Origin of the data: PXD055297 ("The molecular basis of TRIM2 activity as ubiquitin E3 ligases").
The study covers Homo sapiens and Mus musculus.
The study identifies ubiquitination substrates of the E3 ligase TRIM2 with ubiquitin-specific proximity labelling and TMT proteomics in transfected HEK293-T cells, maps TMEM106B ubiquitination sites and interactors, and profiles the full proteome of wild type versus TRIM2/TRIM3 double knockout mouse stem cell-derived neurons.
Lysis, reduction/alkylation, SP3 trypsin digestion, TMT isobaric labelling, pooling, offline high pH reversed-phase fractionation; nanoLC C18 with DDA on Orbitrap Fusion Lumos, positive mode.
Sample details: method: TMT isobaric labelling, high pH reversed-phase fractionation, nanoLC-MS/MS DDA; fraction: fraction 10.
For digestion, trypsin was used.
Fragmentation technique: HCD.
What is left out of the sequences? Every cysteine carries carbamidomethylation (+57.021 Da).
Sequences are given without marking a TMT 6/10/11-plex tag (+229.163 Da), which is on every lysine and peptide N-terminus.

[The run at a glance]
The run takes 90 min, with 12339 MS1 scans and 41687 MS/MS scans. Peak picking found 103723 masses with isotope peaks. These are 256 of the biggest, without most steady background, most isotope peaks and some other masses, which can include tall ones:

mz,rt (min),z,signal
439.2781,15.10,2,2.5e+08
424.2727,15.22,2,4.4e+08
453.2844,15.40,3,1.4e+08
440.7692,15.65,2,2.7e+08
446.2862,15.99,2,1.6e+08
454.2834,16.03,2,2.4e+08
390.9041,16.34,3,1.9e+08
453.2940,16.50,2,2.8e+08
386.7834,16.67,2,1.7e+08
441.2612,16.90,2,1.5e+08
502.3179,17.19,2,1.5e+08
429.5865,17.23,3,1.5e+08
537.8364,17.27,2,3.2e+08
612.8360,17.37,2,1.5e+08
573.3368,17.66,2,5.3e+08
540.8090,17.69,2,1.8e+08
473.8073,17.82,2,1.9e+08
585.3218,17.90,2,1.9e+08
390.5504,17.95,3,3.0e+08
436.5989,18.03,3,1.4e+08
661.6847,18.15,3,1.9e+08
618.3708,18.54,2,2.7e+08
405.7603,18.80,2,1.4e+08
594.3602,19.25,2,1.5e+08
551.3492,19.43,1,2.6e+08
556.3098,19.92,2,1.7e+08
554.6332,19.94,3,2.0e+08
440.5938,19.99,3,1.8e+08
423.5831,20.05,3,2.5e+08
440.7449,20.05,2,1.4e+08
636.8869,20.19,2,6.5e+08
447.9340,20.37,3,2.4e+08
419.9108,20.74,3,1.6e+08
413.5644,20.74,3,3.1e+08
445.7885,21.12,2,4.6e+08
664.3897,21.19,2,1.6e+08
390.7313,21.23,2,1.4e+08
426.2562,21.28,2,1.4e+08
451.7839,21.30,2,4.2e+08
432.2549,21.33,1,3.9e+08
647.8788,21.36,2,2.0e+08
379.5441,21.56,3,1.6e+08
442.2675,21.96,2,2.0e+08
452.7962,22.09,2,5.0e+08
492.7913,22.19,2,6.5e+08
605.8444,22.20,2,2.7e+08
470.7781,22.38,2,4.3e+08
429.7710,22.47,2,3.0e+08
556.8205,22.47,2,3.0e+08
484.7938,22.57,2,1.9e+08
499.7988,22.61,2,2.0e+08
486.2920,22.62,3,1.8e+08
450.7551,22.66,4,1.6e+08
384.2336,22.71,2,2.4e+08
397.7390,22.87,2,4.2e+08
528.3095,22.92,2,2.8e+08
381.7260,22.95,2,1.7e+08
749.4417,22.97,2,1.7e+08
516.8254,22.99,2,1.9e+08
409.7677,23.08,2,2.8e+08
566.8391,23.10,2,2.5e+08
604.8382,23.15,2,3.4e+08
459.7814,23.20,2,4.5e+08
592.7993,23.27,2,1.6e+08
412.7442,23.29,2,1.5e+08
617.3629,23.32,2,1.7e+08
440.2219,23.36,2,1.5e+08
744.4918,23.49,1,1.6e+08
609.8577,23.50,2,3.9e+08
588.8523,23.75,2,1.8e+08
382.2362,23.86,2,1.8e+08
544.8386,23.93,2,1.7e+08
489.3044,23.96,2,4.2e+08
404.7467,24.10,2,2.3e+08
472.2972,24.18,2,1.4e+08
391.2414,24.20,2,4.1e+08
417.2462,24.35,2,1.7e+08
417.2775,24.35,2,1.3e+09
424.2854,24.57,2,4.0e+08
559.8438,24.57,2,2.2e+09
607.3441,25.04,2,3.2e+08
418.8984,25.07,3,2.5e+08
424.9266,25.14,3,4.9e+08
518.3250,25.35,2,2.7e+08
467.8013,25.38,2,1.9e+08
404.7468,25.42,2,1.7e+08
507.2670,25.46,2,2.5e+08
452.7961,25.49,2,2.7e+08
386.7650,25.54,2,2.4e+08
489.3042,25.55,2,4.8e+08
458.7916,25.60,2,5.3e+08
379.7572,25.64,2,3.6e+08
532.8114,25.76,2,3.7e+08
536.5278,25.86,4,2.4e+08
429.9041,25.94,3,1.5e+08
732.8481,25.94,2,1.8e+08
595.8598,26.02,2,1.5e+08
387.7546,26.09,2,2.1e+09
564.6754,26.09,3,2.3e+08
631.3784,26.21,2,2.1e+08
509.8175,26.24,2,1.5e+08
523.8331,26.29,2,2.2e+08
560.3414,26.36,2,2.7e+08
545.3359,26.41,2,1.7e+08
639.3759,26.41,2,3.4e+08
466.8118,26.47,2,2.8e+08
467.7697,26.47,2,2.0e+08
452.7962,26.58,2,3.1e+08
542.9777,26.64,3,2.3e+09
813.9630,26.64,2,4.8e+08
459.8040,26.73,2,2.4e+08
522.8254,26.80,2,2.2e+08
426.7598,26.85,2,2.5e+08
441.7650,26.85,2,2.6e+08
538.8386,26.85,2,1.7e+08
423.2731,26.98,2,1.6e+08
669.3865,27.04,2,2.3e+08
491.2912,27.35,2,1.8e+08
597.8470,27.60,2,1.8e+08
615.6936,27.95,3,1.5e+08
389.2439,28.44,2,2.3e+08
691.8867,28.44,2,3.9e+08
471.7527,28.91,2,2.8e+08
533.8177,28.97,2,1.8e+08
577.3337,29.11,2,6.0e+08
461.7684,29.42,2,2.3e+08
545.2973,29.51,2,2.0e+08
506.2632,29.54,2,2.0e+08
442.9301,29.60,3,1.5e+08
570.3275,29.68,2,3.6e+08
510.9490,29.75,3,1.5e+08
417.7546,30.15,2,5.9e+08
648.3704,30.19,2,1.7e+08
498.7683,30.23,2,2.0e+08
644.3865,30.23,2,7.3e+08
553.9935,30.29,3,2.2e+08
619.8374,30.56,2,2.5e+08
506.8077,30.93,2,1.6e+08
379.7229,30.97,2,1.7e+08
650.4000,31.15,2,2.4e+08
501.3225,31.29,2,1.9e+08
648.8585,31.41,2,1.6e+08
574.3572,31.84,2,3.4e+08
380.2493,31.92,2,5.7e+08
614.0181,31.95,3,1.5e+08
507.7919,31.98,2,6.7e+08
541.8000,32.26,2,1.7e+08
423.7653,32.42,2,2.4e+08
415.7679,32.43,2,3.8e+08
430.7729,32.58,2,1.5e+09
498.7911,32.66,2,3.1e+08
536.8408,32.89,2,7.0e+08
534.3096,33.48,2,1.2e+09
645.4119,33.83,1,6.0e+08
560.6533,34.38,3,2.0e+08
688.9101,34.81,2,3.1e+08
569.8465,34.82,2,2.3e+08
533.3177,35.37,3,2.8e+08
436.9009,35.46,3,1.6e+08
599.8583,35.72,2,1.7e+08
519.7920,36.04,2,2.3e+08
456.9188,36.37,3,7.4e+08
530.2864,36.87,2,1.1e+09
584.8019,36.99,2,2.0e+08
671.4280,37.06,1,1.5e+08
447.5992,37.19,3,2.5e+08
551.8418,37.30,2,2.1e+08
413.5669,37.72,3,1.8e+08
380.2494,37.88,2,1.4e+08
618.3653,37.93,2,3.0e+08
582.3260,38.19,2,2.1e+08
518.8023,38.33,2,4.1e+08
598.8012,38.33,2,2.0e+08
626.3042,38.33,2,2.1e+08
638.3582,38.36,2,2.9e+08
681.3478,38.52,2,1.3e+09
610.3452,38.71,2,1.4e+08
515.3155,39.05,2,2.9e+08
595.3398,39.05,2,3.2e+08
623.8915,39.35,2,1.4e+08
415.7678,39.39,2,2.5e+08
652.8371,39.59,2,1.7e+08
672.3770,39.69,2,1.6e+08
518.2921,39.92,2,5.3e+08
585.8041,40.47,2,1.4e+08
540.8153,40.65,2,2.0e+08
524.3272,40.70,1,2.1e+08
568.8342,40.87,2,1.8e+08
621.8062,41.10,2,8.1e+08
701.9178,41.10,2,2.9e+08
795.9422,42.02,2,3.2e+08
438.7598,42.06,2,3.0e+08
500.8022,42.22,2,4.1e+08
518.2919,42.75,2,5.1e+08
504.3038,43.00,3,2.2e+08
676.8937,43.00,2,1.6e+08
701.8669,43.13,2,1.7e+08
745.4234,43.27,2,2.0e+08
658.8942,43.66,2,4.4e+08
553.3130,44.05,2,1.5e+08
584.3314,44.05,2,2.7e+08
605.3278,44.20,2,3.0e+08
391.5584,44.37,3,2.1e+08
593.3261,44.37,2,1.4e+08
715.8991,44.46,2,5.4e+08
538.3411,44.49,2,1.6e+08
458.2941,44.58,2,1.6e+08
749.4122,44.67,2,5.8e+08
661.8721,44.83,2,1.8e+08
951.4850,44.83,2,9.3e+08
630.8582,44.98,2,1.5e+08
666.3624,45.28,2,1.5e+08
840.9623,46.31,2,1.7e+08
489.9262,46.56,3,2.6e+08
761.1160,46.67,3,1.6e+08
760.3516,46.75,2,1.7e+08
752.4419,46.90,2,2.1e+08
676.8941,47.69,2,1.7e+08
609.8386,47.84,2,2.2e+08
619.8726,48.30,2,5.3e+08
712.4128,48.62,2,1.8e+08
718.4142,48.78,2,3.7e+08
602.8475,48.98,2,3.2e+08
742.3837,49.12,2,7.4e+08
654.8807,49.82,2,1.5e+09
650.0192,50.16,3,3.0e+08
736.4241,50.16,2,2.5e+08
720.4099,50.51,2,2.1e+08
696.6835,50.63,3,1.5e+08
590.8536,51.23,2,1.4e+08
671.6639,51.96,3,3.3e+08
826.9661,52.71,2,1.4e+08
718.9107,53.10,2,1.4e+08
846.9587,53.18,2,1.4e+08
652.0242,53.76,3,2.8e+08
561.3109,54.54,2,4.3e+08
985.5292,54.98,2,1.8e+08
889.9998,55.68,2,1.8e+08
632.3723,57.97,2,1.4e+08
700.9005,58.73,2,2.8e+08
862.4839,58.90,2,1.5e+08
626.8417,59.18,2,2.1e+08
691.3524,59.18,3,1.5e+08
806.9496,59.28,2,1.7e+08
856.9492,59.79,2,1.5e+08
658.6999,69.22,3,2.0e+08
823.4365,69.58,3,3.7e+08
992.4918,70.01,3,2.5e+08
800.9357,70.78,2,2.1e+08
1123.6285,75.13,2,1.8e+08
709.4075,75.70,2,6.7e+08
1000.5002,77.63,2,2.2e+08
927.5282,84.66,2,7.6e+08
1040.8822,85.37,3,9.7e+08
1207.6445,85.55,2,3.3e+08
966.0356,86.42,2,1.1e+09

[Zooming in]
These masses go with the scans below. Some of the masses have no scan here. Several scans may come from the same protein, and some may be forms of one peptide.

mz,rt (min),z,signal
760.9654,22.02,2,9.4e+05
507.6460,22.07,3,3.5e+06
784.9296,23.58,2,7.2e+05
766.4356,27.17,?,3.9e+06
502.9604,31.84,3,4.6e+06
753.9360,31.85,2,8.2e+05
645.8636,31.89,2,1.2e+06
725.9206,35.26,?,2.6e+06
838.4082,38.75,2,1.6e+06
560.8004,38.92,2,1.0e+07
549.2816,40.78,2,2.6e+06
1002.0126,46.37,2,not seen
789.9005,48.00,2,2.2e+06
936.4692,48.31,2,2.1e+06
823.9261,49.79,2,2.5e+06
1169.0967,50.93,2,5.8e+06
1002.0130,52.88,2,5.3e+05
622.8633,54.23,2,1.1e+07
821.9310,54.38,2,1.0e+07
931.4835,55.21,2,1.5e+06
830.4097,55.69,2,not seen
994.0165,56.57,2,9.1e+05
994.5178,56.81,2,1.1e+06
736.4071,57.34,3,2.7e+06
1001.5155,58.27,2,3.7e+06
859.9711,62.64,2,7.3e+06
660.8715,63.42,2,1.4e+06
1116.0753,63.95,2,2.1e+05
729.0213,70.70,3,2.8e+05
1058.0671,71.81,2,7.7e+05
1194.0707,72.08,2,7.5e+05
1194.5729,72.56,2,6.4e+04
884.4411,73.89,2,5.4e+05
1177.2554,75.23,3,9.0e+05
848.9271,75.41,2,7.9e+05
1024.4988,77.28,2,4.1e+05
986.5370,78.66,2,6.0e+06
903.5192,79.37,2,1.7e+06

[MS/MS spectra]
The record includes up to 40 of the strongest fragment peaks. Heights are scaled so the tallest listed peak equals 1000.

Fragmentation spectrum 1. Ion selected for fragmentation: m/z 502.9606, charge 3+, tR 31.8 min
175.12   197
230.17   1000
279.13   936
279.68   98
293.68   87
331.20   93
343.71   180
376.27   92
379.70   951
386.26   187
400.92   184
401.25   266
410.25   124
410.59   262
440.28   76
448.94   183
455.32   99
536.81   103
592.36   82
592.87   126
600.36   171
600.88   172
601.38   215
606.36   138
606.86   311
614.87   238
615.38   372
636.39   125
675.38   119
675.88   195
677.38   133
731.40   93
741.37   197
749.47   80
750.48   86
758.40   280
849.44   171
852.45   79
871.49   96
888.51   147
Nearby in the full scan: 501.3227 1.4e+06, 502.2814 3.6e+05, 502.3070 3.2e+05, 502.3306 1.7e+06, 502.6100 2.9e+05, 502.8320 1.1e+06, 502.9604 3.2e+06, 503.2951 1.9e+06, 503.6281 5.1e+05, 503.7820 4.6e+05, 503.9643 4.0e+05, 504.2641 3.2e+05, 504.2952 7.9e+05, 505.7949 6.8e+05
ID: RAEGDIKPY
Match probability: 98%
Ion assignments:
mz,ion
230.17,cleaved tag
279.13,y(2)
293.68,b(3) 2+
379.70,b(5) 2+
440.28,b(2)-NH3
606.36,b(7)-NH3 2+
614.87,b(7) 2+
636.39,y(3)
741.37,b(5)-NH3
749.47,y(4)
758.40,b(5)
871.49,b(6)

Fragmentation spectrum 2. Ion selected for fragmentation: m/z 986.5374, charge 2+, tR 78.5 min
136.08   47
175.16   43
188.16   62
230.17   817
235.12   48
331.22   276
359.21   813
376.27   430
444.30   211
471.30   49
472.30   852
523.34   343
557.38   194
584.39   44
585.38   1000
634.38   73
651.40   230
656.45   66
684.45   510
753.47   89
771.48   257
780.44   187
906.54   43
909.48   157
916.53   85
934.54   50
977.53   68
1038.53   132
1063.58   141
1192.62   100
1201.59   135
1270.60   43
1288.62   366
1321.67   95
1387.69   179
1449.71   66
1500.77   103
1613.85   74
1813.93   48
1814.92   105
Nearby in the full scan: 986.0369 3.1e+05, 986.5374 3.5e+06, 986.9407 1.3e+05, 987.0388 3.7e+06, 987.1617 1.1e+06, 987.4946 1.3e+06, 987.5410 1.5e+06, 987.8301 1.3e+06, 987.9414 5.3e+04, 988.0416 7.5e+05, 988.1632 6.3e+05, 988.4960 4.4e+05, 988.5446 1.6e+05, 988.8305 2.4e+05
ID: ELLVSYEEEQFK
Match probability: 99%
Ion assignments:
mz,ion
136.08,imm(Y)
230.17,cleaved tag
331.22,a(1)
359.21,b(1)
376.27,y(1)
444.30,a(2)
472.30,b(2)
523.34,y(2)
557.38,a(3)
585.38,b(3)
634.38,y(3)-NH3
651.40,y(3)
656.45,a(4)
684.45,b(4)
753.47,b(5)-H2O
771.48,b(5)
780.44,y(4)
906.54,a(6)
909.48,y(5)
916.53,b(6)-H2O
934.54,b(6)
977.53,p-H2O 2+
1038.53,y(6)
1063.58,b(7)
1192.62,b(8)
1201.59,y(7)
1270.60,y(8)-H2O
1288.62,y(8)
1321.67,b(9)
1387.69,y(9)
1449.71,b(10)
1500.77,y(10)
1613.85,y(11)

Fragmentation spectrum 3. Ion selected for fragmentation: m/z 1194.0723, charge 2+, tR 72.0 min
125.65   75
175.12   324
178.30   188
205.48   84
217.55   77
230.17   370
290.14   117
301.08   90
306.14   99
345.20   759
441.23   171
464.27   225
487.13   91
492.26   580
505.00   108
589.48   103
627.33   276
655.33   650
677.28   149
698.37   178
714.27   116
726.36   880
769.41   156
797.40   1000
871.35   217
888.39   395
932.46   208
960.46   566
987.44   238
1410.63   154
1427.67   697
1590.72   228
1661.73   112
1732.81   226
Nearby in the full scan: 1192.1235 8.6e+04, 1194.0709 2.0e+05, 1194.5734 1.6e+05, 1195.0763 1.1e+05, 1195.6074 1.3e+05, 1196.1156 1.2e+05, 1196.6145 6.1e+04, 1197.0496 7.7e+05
ID: DFYAAYPLTEVPNGSNEDR
Match probability: 99%
Ion assignments:
mz,ion
175.12,y(1)
230.17,cleaved tag
290.14,y(2)
306.14,int YAA
345.20,b(1)
441.23,int PLTE
464.27,a(2)
492.26,b(2)
627.33,a(3)
655.33,b(3)
677.28,y(6)
698.37,a(4)
726.36,b(4)
769.41,a(5)
797.40,b(5)
871.35,y(8)-NH3
888.39,y(8)
932.46,a(6)
960.46,b(6)
987.44,y(9)
1427.67,y(13)
1590.72,y(14)
1732.81,y(16)

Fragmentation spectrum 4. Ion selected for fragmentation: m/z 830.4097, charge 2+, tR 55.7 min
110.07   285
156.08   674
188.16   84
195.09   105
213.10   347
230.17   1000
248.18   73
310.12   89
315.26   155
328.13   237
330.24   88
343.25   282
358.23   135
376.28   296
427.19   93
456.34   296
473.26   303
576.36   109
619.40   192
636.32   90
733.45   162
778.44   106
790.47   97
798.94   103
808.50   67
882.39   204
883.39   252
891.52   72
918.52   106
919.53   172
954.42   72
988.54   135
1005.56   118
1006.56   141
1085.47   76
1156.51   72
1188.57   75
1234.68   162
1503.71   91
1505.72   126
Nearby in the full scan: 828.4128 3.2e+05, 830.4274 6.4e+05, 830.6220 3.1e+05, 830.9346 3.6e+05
ID: QDYMDAMAEK
Match probability: 99%
Ion assignments:
mz,ion
230.17,cleaved tag
330.24,a(1)
358.23,b(1)
376.28,y(1)
473.26,b(2)
576.36,y(3)
636.32,b(3)
882.39,b(5)

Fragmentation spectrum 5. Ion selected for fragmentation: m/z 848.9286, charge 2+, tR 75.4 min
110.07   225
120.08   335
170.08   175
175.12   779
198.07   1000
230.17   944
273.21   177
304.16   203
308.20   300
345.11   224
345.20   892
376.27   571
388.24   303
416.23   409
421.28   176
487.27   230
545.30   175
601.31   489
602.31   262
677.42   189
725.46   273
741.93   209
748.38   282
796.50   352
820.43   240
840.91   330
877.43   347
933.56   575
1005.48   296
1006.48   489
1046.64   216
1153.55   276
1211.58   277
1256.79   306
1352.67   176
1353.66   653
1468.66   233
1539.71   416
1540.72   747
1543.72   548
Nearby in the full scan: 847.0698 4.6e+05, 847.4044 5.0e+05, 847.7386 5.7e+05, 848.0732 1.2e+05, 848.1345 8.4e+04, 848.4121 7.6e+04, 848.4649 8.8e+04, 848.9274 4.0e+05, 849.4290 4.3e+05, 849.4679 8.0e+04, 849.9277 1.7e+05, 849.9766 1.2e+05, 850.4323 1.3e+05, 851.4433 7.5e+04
ID: DAANFEQFLQER
Match probability: 99%
Ion assignments:
mz,ion
120.08,imm(F)
175.12,y(1)
230.17,cleaved tag
304.16,y(2)
345.20,b(1)
388.24,a(2)
416.23,b(2)
487.27,b(3)
545.30,y(4)
601.31,b(4)
748.38,b(5)
820.43,y(6)
877.43,b(6)
1005.48,b(7)
1352.67,y(11)

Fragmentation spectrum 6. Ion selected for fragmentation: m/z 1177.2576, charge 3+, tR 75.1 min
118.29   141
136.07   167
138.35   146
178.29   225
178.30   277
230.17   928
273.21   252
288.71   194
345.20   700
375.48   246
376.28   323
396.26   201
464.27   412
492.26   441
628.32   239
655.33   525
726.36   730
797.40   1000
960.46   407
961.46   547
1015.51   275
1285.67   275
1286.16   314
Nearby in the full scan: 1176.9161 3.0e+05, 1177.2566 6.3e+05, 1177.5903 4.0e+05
ID: DFYAAYPLTEVPNGSNEDRGEVLEQEK isolated at M+1
Match probability: 90%
Ion assignments:
mz,ion
136.07,imm(Y)
230.17,cleaved tag
345.20,b(1)
376.28,y(1)
464.27,a(2)
492.26,b(2)
655.33,b(3)
726.36,b(4)
797.40,b(5)
960.46,b(6)
961.46,b(6) iso1
1015.51,y(16) 2+

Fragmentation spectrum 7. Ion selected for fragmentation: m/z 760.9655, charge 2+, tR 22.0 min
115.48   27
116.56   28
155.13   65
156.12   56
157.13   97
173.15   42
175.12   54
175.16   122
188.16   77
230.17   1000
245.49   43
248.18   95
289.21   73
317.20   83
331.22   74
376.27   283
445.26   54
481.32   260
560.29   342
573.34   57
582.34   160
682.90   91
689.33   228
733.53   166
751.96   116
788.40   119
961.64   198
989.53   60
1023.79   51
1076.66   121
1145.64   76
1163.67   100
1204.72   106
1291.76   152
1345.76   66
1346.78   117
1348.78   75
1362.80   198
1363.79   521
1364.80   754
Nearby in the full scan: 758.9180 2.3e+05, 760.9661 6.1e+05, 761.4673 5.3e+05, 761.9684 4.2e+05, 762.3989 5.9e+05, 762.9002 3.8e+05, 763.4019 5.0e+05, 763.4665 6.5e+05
ID: SQDEVKK
Match probability: 98%
Ion assignments:
mz,ion
230.17,cleaved tag
289.21,a(1)
317.20,b(1)
376.27,y(1)
445.26,b(2)
481.32,y(4) 2+
560.29,b(3)
573.34,b(6) 2+
689.33,b(4)
733.53,y(2)
751.96,p-H2O 2+
788.40,b(5)
961.64,y(4)
1076.66,y(5)
1145.64,b(6)
1204.72,y(6)

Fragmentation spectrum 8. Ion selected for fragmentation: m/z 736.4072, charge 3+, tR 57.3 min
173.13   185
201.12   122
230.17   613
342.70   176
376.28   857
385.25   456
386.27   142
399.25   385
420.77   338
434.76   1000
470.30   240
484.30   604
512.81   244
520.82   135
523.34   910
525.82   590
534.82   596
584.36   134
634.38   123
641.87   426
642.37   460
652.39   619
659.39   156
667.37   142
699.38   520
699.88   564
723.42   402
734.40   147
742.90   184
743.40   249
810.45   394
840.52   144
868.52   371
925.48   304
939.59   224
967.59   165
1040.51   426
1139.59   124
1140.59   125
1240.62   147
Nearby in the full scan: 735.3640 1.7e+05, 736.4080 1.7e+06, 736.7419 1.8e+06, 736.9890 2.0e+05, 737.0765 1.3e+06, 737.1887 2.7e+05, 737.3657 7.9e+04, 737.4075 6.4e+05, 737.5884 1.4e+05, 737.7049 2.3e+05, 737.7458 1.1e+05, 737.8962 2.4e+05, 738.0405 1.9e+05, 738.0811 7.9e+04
ID: RPSNLAVTVDDSAEFK
Match probability: 99%
Ion assignments:
mz,ion
173.13,int VT-CO
201.12,int VT
230.17,cleaved tag
342.70,b(4) 2+
376.28,y(1)
385.25,int LAVT
386.27,b(1)
399.25,b(5) 2+
434.76,b(6) 2+
484.30,b(7) 2+
523.34,y(2)
525.82,b(8)-H2O 2+
534.82,b(8) 2+
584.36,b(9) 2+
634.38,y(3)-H2O
641.87,b(10) 2+
642.37,b(10) 2+ iso1
652.39,y(3)
667.37,b(4)-NH3
699.38,b(11) 2+
699.88,b(11) 2+ iso1
723.42,y(4)
742.90,b(12) 2+
743.40,b(12) 2+ iso1
810.45,y(5)
840.52,a(6)
868.52,b(6)
925.48,y(6)
939.59,a(7)
967.59,b(7)
1040.51,y(7)
1139.59,y(8)
1140.59,y(8) iso1
1240.62,y(9)

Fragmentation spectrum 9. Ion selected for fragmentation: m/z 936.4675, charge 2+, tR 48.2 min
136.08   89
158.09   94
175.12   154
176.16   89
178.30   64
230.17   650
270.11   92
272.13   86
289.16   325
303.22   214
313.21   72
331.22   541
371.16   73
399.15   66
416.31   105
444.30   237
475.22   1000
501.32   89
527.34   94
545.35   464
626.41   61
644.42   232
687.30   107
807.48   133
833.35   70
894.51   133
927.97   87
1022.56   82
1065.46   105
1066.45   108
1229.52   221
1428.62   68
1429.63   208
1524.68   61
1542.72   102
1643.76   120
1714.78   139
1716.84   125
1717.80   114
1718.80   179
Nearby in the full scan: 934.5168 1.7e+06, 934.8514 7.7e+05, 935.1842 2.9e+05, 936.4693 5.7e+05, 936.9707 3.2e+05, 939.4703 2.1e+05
ID: TITVYSQYPDGEGGR
Match probability: 99%
Ion assignments:
mz,ion
136.08,imm(Y)
158.09,y(1)-NH3
175.12,y(1)
230.17,cleaved tag
270.11,int PDG
272.13,y(3)-NH3
289.16,y(3)
303.22,a(1)
331.22,b(1)
416.31,a(2)
444.30,b(2)
475.22,y(5)
527.34,b(3)-H2O
545.35,b(3)
626.41,b(4)-H2O
644.42,b(4)
687.30,y(7)
807.48,b(5)
833.35,y(8)-NH3
894.51,b(6)
1022.56,b(7)
1065.46,y(10)
1066.45,y(10) iso1
1428.62,y(13)
1524.68,y(14)-NH3

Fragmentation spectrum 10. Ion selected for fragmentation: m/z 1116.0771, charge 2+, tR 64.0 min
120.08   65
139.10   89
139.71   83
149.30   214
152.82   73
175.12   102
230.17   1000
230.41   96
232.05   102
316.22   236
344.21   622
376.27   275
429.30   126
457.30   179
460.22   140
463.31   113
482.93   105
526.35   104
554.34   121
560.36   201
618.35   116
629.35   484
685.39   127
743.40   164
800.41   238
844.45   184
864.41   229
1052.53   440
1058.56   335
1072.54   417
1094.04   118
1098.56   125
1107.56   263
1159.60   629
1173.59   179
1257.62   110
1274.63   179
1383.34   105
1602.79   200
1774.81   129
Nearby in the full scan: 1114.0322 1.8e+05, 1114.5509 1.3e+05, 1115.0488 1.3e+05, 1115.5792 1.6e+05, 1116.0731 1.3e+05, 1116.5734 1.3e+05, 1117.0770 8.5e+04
ID: NLGDNTIDTPLLNTNSSGR
Match probability: 99%
Ion assignments:
mz,ion
175.12,y(1)
230.17,cleaved tag
316.22,a(1)
344.21,b(1)
429.30,a(2)
457.30,b(2)
629.35,b(4)
743.40,b(5)
1058.56,y(10)
1072.54,b(8)
1107.56,p-NH3 2+
1159.60,y(11)
1173.59,b(9)
1274.63,y(12)
1602.79,y(15)

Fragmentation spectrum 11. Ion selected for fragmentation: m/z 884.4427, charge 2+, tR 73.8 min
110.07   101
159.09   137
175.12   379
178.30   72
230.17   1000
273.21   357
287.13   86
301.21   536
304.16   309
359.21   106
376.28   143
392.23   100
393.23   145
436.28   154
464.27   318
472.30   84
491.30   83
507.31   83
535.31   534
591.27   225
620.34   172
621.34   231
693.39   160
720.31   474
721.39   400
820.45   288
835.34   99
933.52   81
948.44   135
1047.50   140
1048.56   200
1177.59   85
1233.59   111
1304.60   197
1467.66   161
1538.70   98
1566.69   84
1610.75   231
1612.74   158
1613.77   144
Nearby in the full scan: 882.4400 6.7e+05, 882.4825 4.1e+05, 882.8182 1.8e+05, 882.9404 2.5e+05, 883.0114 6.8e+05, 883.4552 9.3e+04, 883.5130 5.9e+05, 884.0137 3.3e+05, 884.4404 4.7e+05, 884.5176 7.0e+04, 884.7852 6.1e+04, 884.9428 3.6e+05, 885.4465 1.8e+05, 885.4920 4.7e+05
ID: AYAWVLDETGEER
Match probability: 99%
Ion assignments:
mz,ion
159.09,imm(W)
175.12,y(1)
230.17,cleaved tag
273.21,a(1)
287.13,y(2)-NH3
301.21,b(1)
304.16,y(2)
436.28,a(2)
464.27,b(2)
507.31,a(3)
535.31,b(3)
591.27,y(5)
693.39,a(4)
720.31,y(6)
721.39,b(4)
820.45,b(5)
835.34,y(7)
933.52,b(6)
948.44,y(8)
1047.50,y(9)
1048.56,b(7)
1177.59,b(8)
1233.59,y(10)
1304.60,y(11)
1467.66,y(12)

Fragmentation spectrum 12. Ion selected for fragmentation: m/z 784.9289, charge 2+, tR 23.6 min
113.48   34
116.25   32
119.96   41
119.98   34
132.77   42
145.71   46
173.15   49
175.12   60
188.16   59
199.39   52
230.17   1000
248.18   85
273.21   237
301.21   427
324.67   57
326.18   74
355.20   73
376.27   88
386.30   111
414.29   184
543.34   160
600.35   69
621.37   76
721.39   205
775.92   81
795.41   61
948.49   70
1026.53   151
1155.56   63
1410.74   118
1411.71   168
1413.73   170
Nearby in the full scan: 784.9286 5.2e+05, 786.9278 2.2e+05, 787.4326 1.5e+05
ID: AIEGSSSSSTGK
Match probability: 99%
Ion assignments:
mz,ion
230.17,cleaved tag
273.21,a(1)
301.21,b(1)
376.27,y(1)
386.30,a(2)
414.29,b(2)
543.34,b(3)
600.35,b(4)
621.37,y(4)
775.92,p-H2O 2+
948.49,b(8)
1026.53,y(9)
1155.56,y(10)

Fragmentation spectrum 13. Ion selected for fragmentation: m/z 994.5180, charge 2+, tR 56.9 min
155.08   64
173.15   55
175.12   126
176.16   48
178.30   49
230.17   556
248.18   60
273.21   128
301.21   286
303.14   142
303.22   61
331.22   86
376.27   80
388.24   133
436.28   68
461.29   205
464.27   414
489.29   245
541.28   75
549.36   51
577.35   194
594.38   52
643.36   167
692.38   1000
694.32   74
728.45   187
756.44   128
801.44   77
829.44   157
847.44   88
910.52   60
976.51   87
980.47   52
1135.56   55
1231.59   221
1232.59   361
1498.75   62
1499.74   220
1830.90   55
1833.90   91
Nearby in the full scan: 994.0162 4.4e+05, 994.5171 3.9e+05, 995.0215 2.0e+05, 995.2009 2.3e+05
ID: TGTPGLPGPPGPMGPPGDR isolated at M+1
Match probability: 99%
Ion assignments:
mz,ion
175.12,y(1)
230.17,cleaved tag
303.22,a(1)
331.22,b(1)
388.24,b(2)
461.29,a(3)
489.29,b(3)
541.28,y(5)
643.36,b(5)
728.45,a(6)
756.44,b(6)
910.52,b(8)
980.47,y(10)
1231.59,y(13)
1232.59,y(13) iso1
1498.75,y(16)
1499.74,y(16) iso1

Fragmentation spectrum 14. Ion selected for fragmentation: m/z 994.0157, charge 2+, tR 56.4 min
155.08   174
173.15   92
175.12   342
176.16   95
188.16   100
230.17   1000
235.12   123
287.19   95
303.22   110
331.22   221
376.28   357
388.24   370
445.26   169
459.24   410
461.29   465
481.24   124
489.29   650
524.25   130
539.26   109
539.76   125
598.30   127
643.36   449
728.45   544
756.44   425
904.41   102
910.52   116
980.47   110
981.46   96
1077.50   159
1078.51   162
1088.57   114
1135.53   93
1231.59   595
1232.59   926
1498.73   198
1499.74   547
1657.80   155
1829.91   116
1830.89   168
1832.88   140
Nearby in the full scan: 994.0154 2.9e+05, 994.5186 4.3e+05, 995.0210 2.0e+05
ID: TGTPGLPGPPGPMGPPGDR
Match probability: 99%
Ion assignments:
mz,ion
155.08,int PG
175.12,y(1)
230.17,cleaved tag
303.22,a(1)
331.22,b(1)
388.24,b(2)
461.29,a(3)
489.29,b(3)
524.25,y(5)-NH3
539.26,y(11) 2+
539.76,y(11) 2+ iso1
598.30,y(6)
643.36,b(5)
728.45,a(6)
756.44,b(6)
910.52,b(8)
980.47,y(10)
1077.50,y(11)
1078.51,y(11) iso1
1231.59,y(13)
1498.73,y(16)

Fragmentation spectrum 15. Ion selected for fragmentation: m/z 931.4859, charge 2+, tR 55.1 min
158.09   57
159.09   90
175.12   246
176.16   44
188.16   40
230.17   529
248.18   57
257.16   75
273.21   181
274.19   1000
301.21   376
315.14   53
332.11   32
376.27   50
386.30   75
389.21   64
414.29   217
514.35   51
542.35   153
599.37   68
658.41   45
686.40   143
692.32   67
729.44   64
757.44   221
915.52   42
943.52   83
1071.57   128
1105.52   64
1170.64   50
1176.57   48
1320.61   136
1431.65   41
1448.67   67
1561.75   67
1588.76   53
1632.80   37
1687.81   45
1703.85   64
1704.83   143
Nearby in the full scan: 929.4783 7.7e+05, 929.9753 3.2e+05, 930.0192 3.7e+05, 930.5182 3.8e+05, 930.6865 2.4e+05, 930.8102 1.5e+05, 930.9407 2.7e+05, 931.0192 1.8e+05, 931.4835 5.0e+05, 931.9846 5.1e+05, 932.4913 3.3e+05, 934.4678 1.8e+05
ID: ALQGSAWQVSSEDVR
Match probability: 99%
Ion assignments:
mz,ion
158.09,y(1)-NH3
159.09,imm(W)
175.12,y(1)
230.17,cleaved tag
257.16,y(2)-NH3
273.21,a(1)
274.19,y(2)
301.21,b(1)
315.14,int WQ
386.30,a(2)
389.21,y(3)
414.29,b(2)
514.35,a(3)
542.35,b(3)
599.37,b(4)
658.41,a(5)
686.40,b(5)
692.32,y(6)
729.44,a(6)
757.44,b(6)
915.52,a(7)
943.52,b(7)
1071.57,b(8)
1105.52,y(9)
1170.64,b(9)
1176.57,y(10)
1320.61,y(12)
1431.65,y(13)-NH3
1448.67,y(13)
1561.75,y(14)
1588.76,b(13)

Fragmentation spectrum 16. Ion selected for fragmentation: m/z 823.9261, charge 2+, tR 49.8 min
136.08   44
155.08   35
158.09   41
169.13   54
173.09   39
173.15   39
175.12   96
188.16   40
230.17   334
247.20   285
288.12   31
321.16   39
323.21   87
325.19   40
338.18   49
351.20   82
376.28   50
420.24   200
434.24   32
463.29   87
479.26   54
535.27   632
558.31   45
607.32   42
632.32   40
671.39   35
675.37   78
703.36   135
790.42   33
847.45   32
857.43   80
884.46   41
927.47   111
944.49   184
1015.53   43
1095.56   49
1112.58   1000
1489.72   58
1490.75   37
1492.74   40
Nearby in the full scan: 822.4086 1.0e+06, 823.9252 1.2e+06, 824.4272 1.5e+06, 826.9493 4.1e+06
ID: W[Trp->Kynurenin]DPAPGPVQQYR
Match probability: 90%
Ion assignments:
mz,ion
136.08,imm(Y)
155.08,int PG
158.09,y(1)-NH3
175.12,y(1)
230.17,cleaved tag
321.16,y(2)-NH3
325.19,int PVQ
338.18,y(2)
351.20,int PGPV
420.24,b(1)
479.26,int PGPVQ
535.27,b(2)
607.32,int PGPVQQ
632.32,b(3)
675.37,a(4)
703.36,b(4)
790.42,y(6)
857.43,b(6)
927.47,y(8)-NH3
944.49,y(8)
1015.53,y(9)
1095.56,y(10)-NH3
1112.58,y(10)

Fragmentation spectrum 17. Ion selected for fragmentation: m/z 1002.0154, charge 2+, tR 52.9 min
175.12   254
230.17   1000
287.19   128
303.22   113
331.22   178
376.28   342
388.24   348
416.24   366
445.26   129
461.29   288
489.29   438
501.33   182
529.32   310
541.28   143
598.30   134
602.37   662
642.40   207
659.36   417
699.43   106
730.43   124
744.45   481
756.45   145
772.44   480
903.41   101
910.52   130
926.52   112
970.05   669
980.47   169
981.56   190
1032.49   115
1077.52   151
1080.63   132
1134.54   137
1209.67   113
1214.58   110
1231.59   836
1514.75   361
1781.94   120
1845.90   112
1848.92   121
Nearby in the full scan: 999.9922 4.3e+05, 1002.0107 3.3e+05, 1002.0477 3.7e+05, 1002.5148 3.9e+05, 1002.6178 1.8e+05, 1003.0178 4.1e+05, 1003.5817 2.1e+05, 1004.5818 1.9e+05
Against scan 14, this peptide measures about 16.00 Da heavier. Shared peaks include that scan's b(1), b(2), b(3), y(1), y(6), y(10), y(11) and y(13). Shifted by that mass: scan 14's b(5) to 659.36, b(6) to 772.44, b(8) to 926.52, y(16) to 1514.75.
ID: TGTP[Oxidation]GLPGPPGPMGPPGDR
Match probability: 99%
Ion assignments:
mz,ion
175.12,y(1)
230.17,cleaved tag
303.22,a(1)
331.22,b(1)
388.24,b(2)
461.29,a(3)
489.29,b(3)
541.28,y(5)
598.30,y(6)
659.36,b(5)
744.45,a(6)
772.44,b(6)
926.52,b(8)
980.47,y(10)
1077.52,y(11)
1134.54,y(12)
1214.58,y(13)-NH3
1231.59,y(13)
1514.75,y(16)

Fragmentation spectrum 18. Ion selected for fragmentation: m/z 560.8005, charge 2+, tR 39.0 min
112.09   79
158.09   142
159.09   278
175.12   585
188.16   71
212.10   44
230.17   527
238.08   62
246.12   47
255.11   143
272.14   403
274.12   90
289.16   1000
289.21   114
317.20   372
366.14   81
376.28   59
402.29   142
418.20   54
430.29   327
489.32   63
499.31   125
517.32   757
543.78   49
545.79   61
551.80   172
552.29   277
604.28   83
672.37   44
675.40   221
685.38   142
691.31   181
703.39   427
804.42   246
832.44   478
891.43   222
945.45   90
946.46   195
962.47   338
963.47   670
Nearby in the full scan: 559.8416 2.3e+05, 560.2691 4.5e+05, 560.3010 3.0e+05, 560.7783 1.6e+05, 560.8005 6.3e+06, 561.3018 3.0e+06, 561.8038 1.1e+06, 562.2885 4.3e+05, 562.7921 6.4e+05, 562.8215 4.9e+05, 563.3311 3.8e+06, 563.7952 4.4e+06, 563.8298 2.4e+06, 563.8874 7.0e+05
ID: SISWENR
Match probability: 99%
Ion assignments:
mz,ion
112.09,imm(R-NH3)
158.09,y(1)-NH3
159.09,imm(W)
175.12,y(1)
230.17,cleaved tag
246.12,int SW-CO
272.14,y(2)-NH3
274.12,int SW
289.16,y(2)
289.21,a(1)
317.20,b(1)
402.29,a(2)
418.20,y(3)
430.29,b(2)
489.32,a(3)
499.31,b(3)-H2O
517.32,b(3)
551.80,p-H2O 2+
552.29,p-NH3 2+
604.28,y(4)
675.40,a(4)
685.38,b(4)-H2O
691.31,y(5)
703.39,b(4)
832.44,b(5)

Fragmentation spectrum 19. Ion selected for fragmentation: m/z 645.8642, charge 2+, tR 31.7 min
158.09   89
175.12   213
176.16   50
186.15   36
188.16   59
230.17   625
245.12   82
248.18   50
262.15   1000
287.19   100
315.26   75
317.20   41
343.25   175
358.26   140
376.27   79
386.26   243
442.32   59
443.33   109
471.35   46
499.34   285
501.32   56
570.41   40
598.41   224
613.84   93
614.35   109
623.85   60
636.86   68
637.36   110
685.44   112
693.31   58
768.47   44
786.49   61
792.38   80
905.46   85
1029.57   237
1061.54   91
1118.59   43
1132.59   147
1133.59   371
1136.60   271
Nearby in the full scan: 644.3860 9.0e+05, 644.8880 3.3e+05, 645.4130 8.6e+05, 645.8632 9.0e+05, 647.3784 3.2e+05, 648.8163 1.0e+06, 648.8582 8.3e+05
ID: GVLVSTQDSR
Match probability: 99%
Ion assignments:
mz,ion
158.09,y(1)-NH3
175.12,y(1)
230.17,cleaved tag
245.12,y(2)-NH3
262.15,y(2)
287.19,b(1)
358.26,a(2)
386.26,b(2)
471.35,a(3)
499.34,b(3)
570.41,a(4)
598.41,b(4)
636.86,p-H2O 2+
637.36,p-NH3 2+
685.44,b(5)
693.31,y(6)
768.47,b(6)-H2O
786.49,b(6)
792.38,y(7)
905.46,y(8)
1029.57,b(8)

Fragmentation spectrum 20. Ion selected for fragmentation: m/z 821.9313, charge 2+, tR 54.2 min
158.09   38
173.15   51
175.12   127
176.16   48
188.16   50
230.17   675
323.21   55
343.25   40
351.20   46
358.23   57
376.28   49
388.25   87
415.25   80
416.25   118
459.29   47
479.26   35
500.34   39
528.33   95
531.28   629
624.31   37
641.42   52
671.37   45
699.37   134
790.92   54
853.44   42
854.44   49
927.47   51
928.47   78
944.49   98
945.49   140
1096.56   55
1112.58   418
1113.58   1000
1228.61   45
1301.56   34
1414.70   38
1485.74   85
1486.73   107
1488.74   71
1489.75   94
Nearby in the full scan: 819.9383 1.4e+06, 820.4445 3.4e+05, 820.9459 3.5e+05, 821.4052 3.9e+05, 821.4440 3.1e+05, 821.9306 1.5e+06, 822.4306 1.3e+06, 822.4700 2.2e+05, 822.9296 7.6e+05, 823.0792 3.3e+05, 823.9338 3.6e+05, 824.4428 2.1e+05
Compared with scan 16, the neutral mass is about 3.99 Da lighter. Recurring here: scan 16's y(1), y(8) and y(10). Moved by the same mass: that scan's b(1) to 416.25, b(2) to 531.28, b(4) to 699.37, b(6) to 853.44.
ID: WDPAPGPVQQYR
Match probability: 90%
Ion assignments:
mz,ion
158.09,y(1)-NH3
175.12,y(1)
230.17,cleaved tag
351.20,int PGPV
388.25,a(1)
416.25,b(1)
479.26,int PGPVQ
531.28,b(2)
671.37,a(4)
699.37,b(4)
853.44,b(6)
927.47,y(8)-NH3
944.49,y(8)
1112.58,y(10)

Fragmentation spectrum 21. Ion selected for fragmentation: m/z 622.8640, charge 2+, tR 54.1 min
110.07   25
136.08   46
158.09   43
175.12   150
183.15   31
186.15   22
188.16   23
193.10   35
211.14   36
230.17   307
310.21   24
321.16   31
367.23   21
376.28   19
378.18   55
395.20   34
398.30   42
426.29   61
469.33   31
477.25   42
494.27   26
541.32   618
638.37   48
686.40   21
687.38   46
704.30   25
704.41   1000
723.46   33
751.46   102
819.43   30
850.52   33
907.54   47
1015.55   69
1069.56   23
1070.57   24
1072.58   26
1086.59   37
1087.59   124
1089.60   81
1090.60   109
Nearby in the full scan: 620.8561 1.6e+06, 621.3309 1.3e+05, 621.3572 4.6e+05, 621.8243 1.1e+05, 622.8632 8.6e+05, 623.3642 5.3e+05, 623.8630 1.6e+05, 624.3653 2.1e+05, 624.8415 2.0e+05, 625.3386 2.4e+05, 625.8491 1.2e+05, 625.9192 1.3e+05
ID: PVDPIVGYR
Match probability: 99%
Ion assignments:
mz,ion
136.08,imm(Y)
158.09,y(1)-NH3
175.12,y(1)
183.15,int PI-CO
211.14,int PI
230.17,cleaved tag
310.21,int PIV
321.16,y(2)-NH3
367.23,int PIVG
378.18,y(3)-NH3
395.20,y(3)
398.30,a(2)
426.29,b(2)
477.25,y(4)-NH3
494.27,y(4)
541.32,b(3)
638.37,b(4)
687.38,y(6)-NH3
704.41,y(6)
723.46,a(5)
751.46,b(5)
819.43,y(7)
850.52,b(6)
907.54,b(7)

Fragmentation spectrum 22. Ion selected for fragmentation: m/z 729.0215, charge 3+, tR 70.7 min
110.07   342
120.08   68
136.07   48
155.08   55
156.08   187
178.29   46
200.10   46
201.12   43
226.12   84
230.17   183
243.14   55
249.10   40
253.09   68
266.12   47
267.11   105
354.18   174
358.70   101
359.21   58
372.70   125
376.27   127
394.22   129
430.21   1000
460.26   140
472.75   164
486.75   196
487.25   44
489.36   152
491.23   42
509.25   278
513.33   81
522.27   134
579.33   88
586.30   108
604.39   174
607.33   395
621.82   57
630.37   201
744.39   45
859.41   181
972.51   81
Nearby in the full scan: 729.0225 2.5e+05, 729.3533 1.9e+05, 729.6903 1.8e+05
ID: ETFHDIAQAASEFPGAQH
Match probability: 99%
Ion assignments:
mz,ion
110.07,imm(H)
120.08,imm(F)
155.08,int PG
156.08,y(1)
200.10,int AQ
226.12,int PGA
230.17,cleaved tag
253.09,int HD
266.12,y(2)-H2O
267.11,y(2)-NH3
354.18,int PGAQ
359.21,b(1)
372.70,b(4) 2+
430.21,b(5) 2+
460.26,b(2)
486.75,b(6) 2+
509.25,y(5)
522.27,b(7) 2+
579.33,a(3)
586.30,b(8) 2+
607.33,b(3)
621.82,b(9) 2+
744.39,b(4)
859.41,b(5)
972.51,b(6)

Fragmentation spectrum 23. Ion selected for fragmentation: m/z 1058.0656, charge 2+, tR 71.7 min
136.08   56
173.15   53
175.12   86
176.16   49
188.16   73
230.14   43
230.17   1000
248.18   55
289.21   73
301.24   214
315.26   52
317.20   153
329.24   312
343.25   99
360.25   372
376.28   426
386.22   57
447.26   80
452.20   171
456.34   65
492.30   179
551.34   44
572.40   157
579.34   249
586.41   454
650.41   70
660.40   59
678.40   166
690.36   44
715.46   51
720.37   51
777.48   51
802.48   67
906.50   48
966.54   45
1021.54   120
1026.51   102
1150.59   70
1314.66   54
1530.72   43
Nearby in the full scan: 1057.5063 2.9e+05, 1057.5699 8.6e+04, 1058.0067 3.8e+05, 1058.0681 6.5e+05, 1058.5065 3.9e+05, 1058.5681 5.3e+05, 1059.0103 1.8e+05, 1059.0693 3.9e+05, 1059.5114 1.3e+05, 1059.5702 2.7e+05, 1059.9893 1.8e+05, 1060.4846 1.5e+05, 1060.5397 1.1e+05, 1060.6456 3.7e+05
ID: VYSVVEDEYSEPLK
Match probability: 99%
Ion assignments:
mz,ion
136.08,imm(Y)
230.17,cleaved tag
301.24,a(1)
329.24,b(1)
376.28,y(1)
492.30,b(2)
551.34,a(3)
579.34,b(3)
586.41,y(3)
650.41,a(4)
660.40,b(4)-H2O
678.40,b(4)
715.46,y(4)
1021.54,b(7)
1150.59,b(8)

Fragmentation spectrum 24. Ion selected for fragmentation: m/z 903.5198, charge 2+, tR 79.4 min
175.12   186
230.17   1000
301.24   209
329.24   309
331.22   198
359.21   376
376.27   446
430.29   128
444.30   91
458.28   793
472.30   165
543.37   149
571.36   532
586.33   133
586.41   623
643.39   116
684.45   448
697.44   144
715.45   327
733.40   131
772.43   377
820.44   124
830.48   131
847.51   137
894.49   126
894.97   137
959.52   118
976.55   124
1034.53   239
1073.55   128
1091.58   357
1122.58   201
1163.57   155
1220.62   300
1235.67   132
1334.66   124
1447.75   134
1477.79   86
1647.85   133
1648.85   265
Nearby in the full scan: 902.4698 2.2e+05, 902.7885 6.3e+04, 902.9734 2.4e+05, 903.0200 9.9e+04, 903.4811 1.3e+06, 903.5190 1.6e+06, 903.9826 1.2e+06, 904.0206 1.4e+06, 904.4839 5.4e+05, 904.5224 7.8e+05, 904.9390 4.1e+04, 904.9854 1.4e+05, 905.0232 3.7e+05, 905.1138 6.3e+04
ID: VEILYEDEPLK
Match probability: 99%
Ion assignments:
mz,ion
230.17,cleaved tag
301.24,a(1)
329.24,b(1)
376.27,y(1)
430.29,a(2)
458.28,b(2)
543.37,a(3)
571.36,b(3)
586.41,y(3)
684.45,b(4)
697.44,y(4)-H2O
715.45,y(4)
830.48,y(5)
847.51,b(5)
959.52,y(6)
976.55,b(6)
1091.58,b(7)
1122.58,y(7)
1220.62,b(8)
1235.67,y(8)
1477.79,y(10)

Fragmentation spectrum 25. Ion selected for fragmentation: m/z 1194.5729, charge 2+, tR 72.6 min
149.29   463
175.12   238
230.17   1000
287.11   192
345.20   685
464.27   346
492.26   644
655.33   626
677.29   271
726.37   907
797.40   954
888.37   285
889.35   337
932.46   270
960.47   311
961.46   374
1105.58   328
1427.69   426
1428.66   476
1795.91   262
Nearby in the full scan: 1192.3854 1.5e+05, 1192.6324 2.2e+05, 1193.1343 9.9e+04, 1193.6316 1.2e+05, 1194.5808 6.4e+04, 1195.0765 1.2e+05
ID: DFYAAYPLTEVPNGSNEDR isolated at M+1
Match probability: 90%
Also possible: DFYAAYPLTEVPN[Deamidated]GSNEDR 5%
The 1 Da shift has two readings: isotope or deamidation.
Ion assignments under the best match:
mz,ion
175.12,y(1)
230.17,cleaved tag
345.20,b(1)
464.27,a(2)
492.26,b(2)
655.33,b(3)
677.29,y(6)
726.37,b(4)
797.40,b(5)
888.37,y(8)
960.47,b(6)
961.46,b(6) iso1
1427.69,y(13)

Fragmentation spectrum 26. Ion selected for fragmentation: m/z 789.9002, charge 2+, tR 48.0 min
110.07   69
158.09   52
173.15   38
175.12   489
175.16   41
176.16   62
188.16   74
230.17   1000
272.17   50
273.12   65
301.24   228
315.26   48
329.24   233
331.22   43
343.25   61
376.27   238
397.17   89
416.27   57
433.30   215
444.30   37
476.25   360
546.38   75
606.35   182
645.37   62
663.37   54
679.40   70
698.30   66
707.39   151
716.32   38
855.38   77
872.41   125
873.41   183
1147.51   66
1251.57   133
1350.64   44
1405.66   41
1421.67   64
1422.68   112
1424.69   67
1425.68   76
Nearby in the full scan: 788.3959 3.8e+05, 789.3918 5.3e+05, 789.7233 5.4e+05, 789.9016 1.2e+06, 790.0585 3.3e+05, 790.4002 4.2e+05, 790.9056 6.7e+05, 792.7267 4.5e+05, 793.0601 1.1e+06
ID: VSW[Trp->Kynurenin]TPPSDSVDR
Match probability: 90%
Ion assignments:
mz,ion
158.09,y(1)-NH3
175.12,y(1)
230.17,cleaved tag
273.12,y(2)-NH3
301.24,a(1)
329.24,b(1)
397.17,int PPSD
416.27,b(2)
476.25,y(4)
606.35,b(3)
679.40,a(4)
707.39,b(4)
855.38,y(8)-NH3
872.41,y(8)

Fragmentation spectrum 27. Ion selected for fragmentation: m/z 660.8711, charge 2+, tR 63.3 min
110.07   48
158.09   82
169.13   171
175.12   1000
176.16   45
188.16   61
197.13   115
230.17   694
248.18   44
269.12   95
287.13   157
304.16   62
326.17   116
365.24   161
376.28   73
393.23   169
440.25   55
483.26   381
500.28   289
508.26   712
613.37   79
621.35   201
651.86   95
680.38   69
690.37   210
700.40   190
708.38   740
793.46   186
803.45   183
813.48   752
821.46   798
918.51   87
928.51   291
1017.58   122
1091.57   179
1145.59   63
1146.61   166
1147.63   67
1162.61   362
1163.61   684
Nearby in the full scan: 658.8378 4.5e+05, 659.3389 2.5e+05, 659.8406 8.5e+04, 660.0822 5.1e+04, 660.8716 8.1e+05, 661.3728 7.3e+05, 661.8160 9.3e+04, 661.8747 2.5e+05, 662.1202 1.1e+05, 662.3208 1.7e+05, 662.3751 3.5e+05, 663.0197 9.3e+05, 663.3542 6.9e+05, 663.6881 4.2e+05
ID: YDLSLPVER
Match probability: 99%
Ion assignments:
mz,ion
158.09,y(1)-NH3
169.13,int PV-CO
175.12,y(1)
197.13,int PV
230.17,cleaved tag
287.13,y(2)-NH3
304.16,y(2)
326.17,int PVE
365.24,a(1)
393.23,b(1)
483.26,y(4)-NH3
500.28,y(4)
508.26,b(2)
613.37,y(5)
621.35,b(3)
651.86,p-H2O 2+
680.38,a(4)
690.37,b(4)-H2O
700.40,y(6)
708.38,b(4)
793.46,a(5)
803.45,b(5)-H2O
813.48,y(7)
821.46,b(5)
918.51,b(6)
928.51,y(8)
1017.58,b(7)

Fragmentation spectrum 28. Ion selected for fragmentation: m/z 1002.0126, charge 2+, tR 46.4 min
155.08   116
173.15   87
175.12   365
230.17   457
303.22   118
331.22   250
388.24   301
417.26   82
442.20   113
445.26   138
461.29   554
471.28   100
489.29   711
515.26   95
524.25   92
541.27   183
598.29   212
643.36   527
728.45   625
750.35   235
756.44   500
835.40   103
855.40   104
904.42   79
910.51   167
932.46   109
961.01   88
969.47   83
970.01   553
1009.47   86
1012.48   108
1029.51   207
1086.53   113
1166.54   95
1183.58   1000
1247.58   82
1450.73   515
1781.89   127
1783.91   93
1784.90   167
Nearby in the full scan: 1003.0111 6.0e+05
Same precursor as scan 17, but 7 min earlier. A modification may sit on another residue here, which would move the fragments between the two sites. Recurring here: that scan's b(1), b(2), b(3), y(1), y(5) and y(6).
ID: TGTPGLPGPPGPM[Oxidation]GPPGDR
Match probability: 99%
Ion assignments:
mz,ion
155.08,int PG
175.12,y(1)
230.17,cleaved tag
303.22,a(1)
331.22,b(1)
388.24,b(2)
461.29,a(3)
471.28,b(3)-H2O
489.29,b(3)
524.25,y(5)-NH3
541.27,y(5)
598.29,y(6)
643.36,b(5)
728.45,a(6)
756.44,b(6)
835.40,y(9)-CH4SO
910.51,b(8)
932.46,y(10)-CH4SO
970.01,p-CH4SO 2+
1029.51,y(11)-CH4SO
1086.53,y(12)-CH4SO
1183.58,y(13)-CH4SO
1247.58,y(13)
1450.73,y(16)-CH4SO

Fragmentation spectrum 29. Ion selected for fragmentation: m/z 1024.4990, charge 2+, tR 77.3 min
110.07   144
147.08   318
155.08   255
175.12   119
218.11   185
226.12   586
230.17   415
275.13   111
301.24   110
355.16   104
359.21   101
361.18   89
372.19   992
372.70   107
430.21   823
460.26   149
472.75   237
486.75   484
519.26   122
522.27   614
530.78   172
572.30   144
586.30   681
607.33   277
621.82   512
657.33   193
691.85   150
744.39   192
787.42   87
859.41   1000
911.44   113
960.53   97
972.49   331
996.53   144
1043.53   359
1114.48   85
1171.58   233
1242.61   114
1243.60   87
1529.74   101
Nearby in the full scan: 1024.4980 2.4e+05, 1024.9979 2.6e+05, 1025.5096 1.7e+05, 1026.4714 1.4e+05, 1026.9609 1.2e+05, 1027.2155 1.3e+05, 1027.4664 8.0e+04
Relative to scan 22, the neutral mass is about 137.06 Da lighter. Recurring here: scan 22's b(1), b(2), b(3), b(4), b(5), b(6), b(8) 2+ and b(9) 2+. Moved by the same mass: scan 22's y(5) to 372.19 (y(4) here).
ID: ETFHDIAQAASEFPGAQ
Match probability: 99%
Ion assignments:
mz,ion
110.07,imm(H)
147.08,y(1)
155.08,int PG
218.11,y(2)
226.12,int PGA
230.17,cleaved tag
275.13,y(3)
355.16,y(4)-NH3
359.21,b(1)
372.19,y(4)
460.26,b(2)
586.30,b(8) 2+
607.33,b(3)
621.82,b(9) 2+
657.33,b(10) 2+
691.85,b(11)-H2O 2+
744.39,b(4)
859.41,b(5)
972.49,b(6)
1043.53,b(7)
1171.58,b(8)
1242.61,b(9)
1529.74,b(12)

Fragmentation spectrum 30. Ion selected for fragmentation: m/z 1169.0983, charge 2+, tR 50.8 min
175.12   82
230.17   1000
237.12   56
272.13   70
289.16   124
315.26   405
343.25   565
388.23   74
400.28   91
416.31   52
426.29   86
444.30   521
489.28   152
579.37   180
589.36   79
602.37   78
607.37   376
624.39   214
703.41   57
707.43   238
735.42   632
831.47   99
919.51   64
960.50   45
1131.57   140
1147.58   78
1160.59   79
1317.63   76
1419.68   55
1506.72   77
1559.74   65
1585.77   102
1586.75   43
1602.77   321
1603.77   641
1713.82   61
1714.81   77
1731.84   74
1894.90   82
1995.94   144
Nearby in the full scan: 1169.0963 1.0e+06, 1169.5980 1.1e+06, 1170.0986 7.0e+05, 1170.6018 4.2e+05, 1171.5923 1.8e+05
ID: ITYQPSTGEGNEQTITVGGR
Match probability: 99%
Ion assignments:
mz,ion
175.12,y(1)
230.17,cleaved tag
272.13,y(3)-NH3
289.16,y(3)
315.26,a(1)
343.25,b(1)
388.23,y(4)
416.31,a(2)
426.29,b(2)-H2O
444.30,b(2)
489.28,y(5)
579.37,a(3)
589.36,b(3)-H2O
602.37,y(6)
607.37,b(3)
703.41,y(7)
707.43,a(4)
735.42,b(4)
831.47,y(8)
919.51,b(6)
960.50,y(9)
1131.57,y(11)
1160.59,p-NH3 2+
1317.63,y(13)
1506.72,b(12)
1602.77,y(16)

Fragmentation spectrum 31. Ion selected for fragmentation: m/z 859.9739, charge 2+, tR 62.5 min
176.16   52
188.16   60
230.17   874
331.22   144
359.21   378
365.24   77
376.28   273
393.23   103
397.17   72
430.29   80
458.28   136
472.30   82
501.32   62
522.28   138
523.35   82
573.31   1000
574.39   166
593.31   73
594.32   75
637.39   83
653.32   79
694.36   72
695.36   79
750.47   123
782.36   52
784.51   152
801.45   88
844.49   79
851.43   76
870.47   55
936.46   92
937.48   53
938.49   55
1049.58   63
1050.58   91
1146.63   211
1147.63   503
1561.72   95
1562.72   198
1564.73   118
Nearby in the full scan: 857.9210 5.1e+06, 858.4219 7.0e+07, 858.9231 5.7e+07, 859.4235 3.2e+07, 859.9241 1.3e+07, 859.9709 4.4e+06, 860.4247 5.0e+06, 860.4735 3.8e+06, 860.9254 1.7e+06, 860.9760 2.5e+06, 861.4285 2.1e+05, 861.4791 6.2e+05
ID: EVDPPSDLNFK
Match probability: 99%
Ion assignments:
mz,ion
230.17,cleaved tag
331.22,a(1)
359.21,b(1)
376.28,y(1)
397.17,int DPPS
430.29,a(2)
458.28,b(2)
523.35,y(2)
573.31,b(3)
637.39,y(3)
750.47,y(4)
1049.58,y(7)
1146.63,y(8)

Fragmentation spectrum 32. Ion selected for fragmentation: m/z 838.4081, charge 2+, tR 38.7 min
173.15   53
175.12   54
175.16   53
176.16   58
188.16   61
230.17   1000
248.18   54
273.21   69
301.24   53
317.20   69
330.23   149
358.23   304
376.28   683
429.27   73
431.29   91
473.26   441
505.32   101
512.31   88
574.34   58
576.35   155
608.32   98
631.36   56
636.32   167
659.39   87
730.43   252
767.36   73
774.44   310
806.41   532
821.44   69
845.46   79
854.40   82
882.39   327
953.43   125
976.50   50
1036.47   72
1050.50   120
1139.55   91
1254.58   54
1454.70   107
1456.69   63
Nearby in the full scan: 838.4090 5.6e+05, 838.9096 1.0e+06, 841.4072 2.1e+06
Against scan 4, the neutral mass is about 16.00 Da heavier. Shared peaks include scan 4's b(1), b(2), b(3), b(5), y(1) and y(3).
ID: QDYMDAM[Oxidation]AEK
Match probability: 99%
Ion assignments:
mz,ion
230.17,cleaved tag
330.23,a(1)
358.23,b(1)
376.28,y(1)
473.26,b(2)
505.32,y(2)
576.35,y(3)
608.32,a(3)
636.32,b(3)
659.39,y(4)-CH4SO
730.43,y(5)-CH4SO
767.36,b(4)
806.41,p-CH4SO 2+
845.46,y(6)-CH4SO
854.40,a(5)
882.39,b(5)
953.43,b(6)
976.50,y(7)-CH4SO
1036.47,b(7)-CH4SO

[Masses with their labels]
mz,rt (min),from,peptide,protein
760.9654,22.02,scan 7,SQDEVKK,Col12a1
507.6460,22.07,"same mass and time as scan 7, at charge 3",SQDEVKK,Col12a1
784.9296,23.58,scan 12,AIEGSSSSSTGK,Las1l
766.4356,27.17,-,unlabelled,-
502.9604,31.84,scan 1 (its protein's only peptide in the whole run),RAEGDIKPY,Atat1 (rests on one peptide)
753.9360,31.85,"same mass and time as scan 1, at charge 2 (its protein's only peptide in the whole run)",RAEGDIKPY,Atat1 (rests on one peptide)
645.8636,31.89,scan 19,GVLVSTQDSR,Robo1
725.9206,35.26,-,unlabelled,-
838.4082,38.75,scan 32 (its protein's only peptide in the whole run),QDYMDAM[Oxidation]AEK,Prkrip1 (rests on one peptide)
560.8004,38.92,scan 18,SISWENR,Las1l
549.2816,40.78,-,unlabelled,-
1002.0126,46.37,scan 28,TGTPGLPGPPGPM[Oxidation]GPPGDR,Col12a1
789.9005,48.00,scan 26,VSW[Trp->Kynurenin]TPPSDSVDR,Col12a1
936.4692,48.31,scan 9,TITVYSQYPDGEGGR,Col12a1
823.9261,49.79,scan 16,W[Trp->Kynurenin]DPAPGPVQQYR,Col12a1
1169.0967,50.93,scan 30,ITYQPSTGEGNEQTITVGGR,Col12a1
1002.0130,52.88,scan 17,TGTP[Oxidation]GLPGPPGPMGPPGDR,Col12a1
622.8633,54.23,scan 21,PVDPIVGYR,Col12a1
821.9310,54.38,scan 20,WDPAPGPVQQYR,Col12a1
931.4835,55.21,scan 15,ALQGSAWQVSSEDVR,Las1l
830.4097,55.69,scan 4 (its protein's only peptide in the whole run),QDYMDAMAEK,Prkrip1 (rests on one peptide)
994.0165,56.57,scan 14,TGTPGLPGPPGPMGPPGDR,Col12a1
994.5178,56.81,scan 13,TGTPGLPGPPGPMGPPGDR isolated at M+1,Col12a1
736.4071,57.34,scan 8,RPSNLAVTVDDSAEFK,Robo1
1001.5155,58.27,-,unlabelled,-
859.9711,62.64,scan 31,EVDPPSDLNFK,Col12a1
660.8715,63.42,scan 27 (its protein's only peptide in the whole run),YDLSLPVER,D2hgdh (rests on one peptide)
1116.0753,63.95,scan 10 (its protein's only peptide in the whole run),NLGDNTIDTPLLNTNSSGR,Lrif1 (rests on one peptide)
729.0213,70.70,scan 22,ETFHDIAQAASEFPGAQH,Adpgk
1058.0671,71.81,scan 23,VYSVVEDEYSEPLK,Col12a1
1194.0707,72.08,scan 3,DFYAAYPLTEVPNGSNEDR,Pcgf2
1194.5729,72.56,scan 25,DFYAAYPLTEVPNGSNEDR isolated at M+1,Pcgf2
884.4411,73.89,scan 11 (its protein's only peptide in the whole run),AYAWVLDETGEER,Hbs1l (rests on one peptide)
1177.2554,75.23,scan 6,DFYAAYPLTEVPNGSNEDRGEVLEQEK isolated at M+1,Pcgf2
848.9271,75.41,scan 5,DAANFEQFLQER,Rpl22
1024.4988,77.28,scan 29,ETFHDIAQAASEFPGAQ,Adpgk
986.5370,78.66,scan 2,ELLVSYEEEQFK,Las1l
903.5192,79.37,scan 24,VEILYEDEPLK,Pcgf2

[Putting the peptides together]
- Scans 2, 12, 15 and 18: 4 peptides of Ribosomal biogenesis protein LAS1L (Las1l, A2BE28). These scans cover residues 255-266, 297-303, 502-513 and 673-687 of its 776 residues.
- Scans 3, 6, 24 and 25: 3 peptides of Polycomb group RING finger protein 2 (Pcgf2, P23798). These scans cover residues 96-122 and 193-203 of its 342 residues.
- Scans 7, 9, 13, 14, 16, 17, 20, 21, 23, 26, 28, 30 and 31: 9 peptides of Collagen alpha-1(XII) chain (Col12a1, Q60847). These scans cover residues 24-34, 48-56, 1403-1414, 1454-1467, 1787-1806, 1822-1836, 1956-1967, 2439-2445 and 2825-2843 of its 3120 residues.
- Scans 8 and 19: 2 peptides of Roundabout homolog 1 (Robo1, O89026). These scans cover residues 228-243 and 453-462 of its 1612 residues.
- Scans 22 and 29: 2 peptides of ADP-dependent glucokinase (Adpgk, Q8VDL4). These scans cover residues 137-154 of its 496 residues.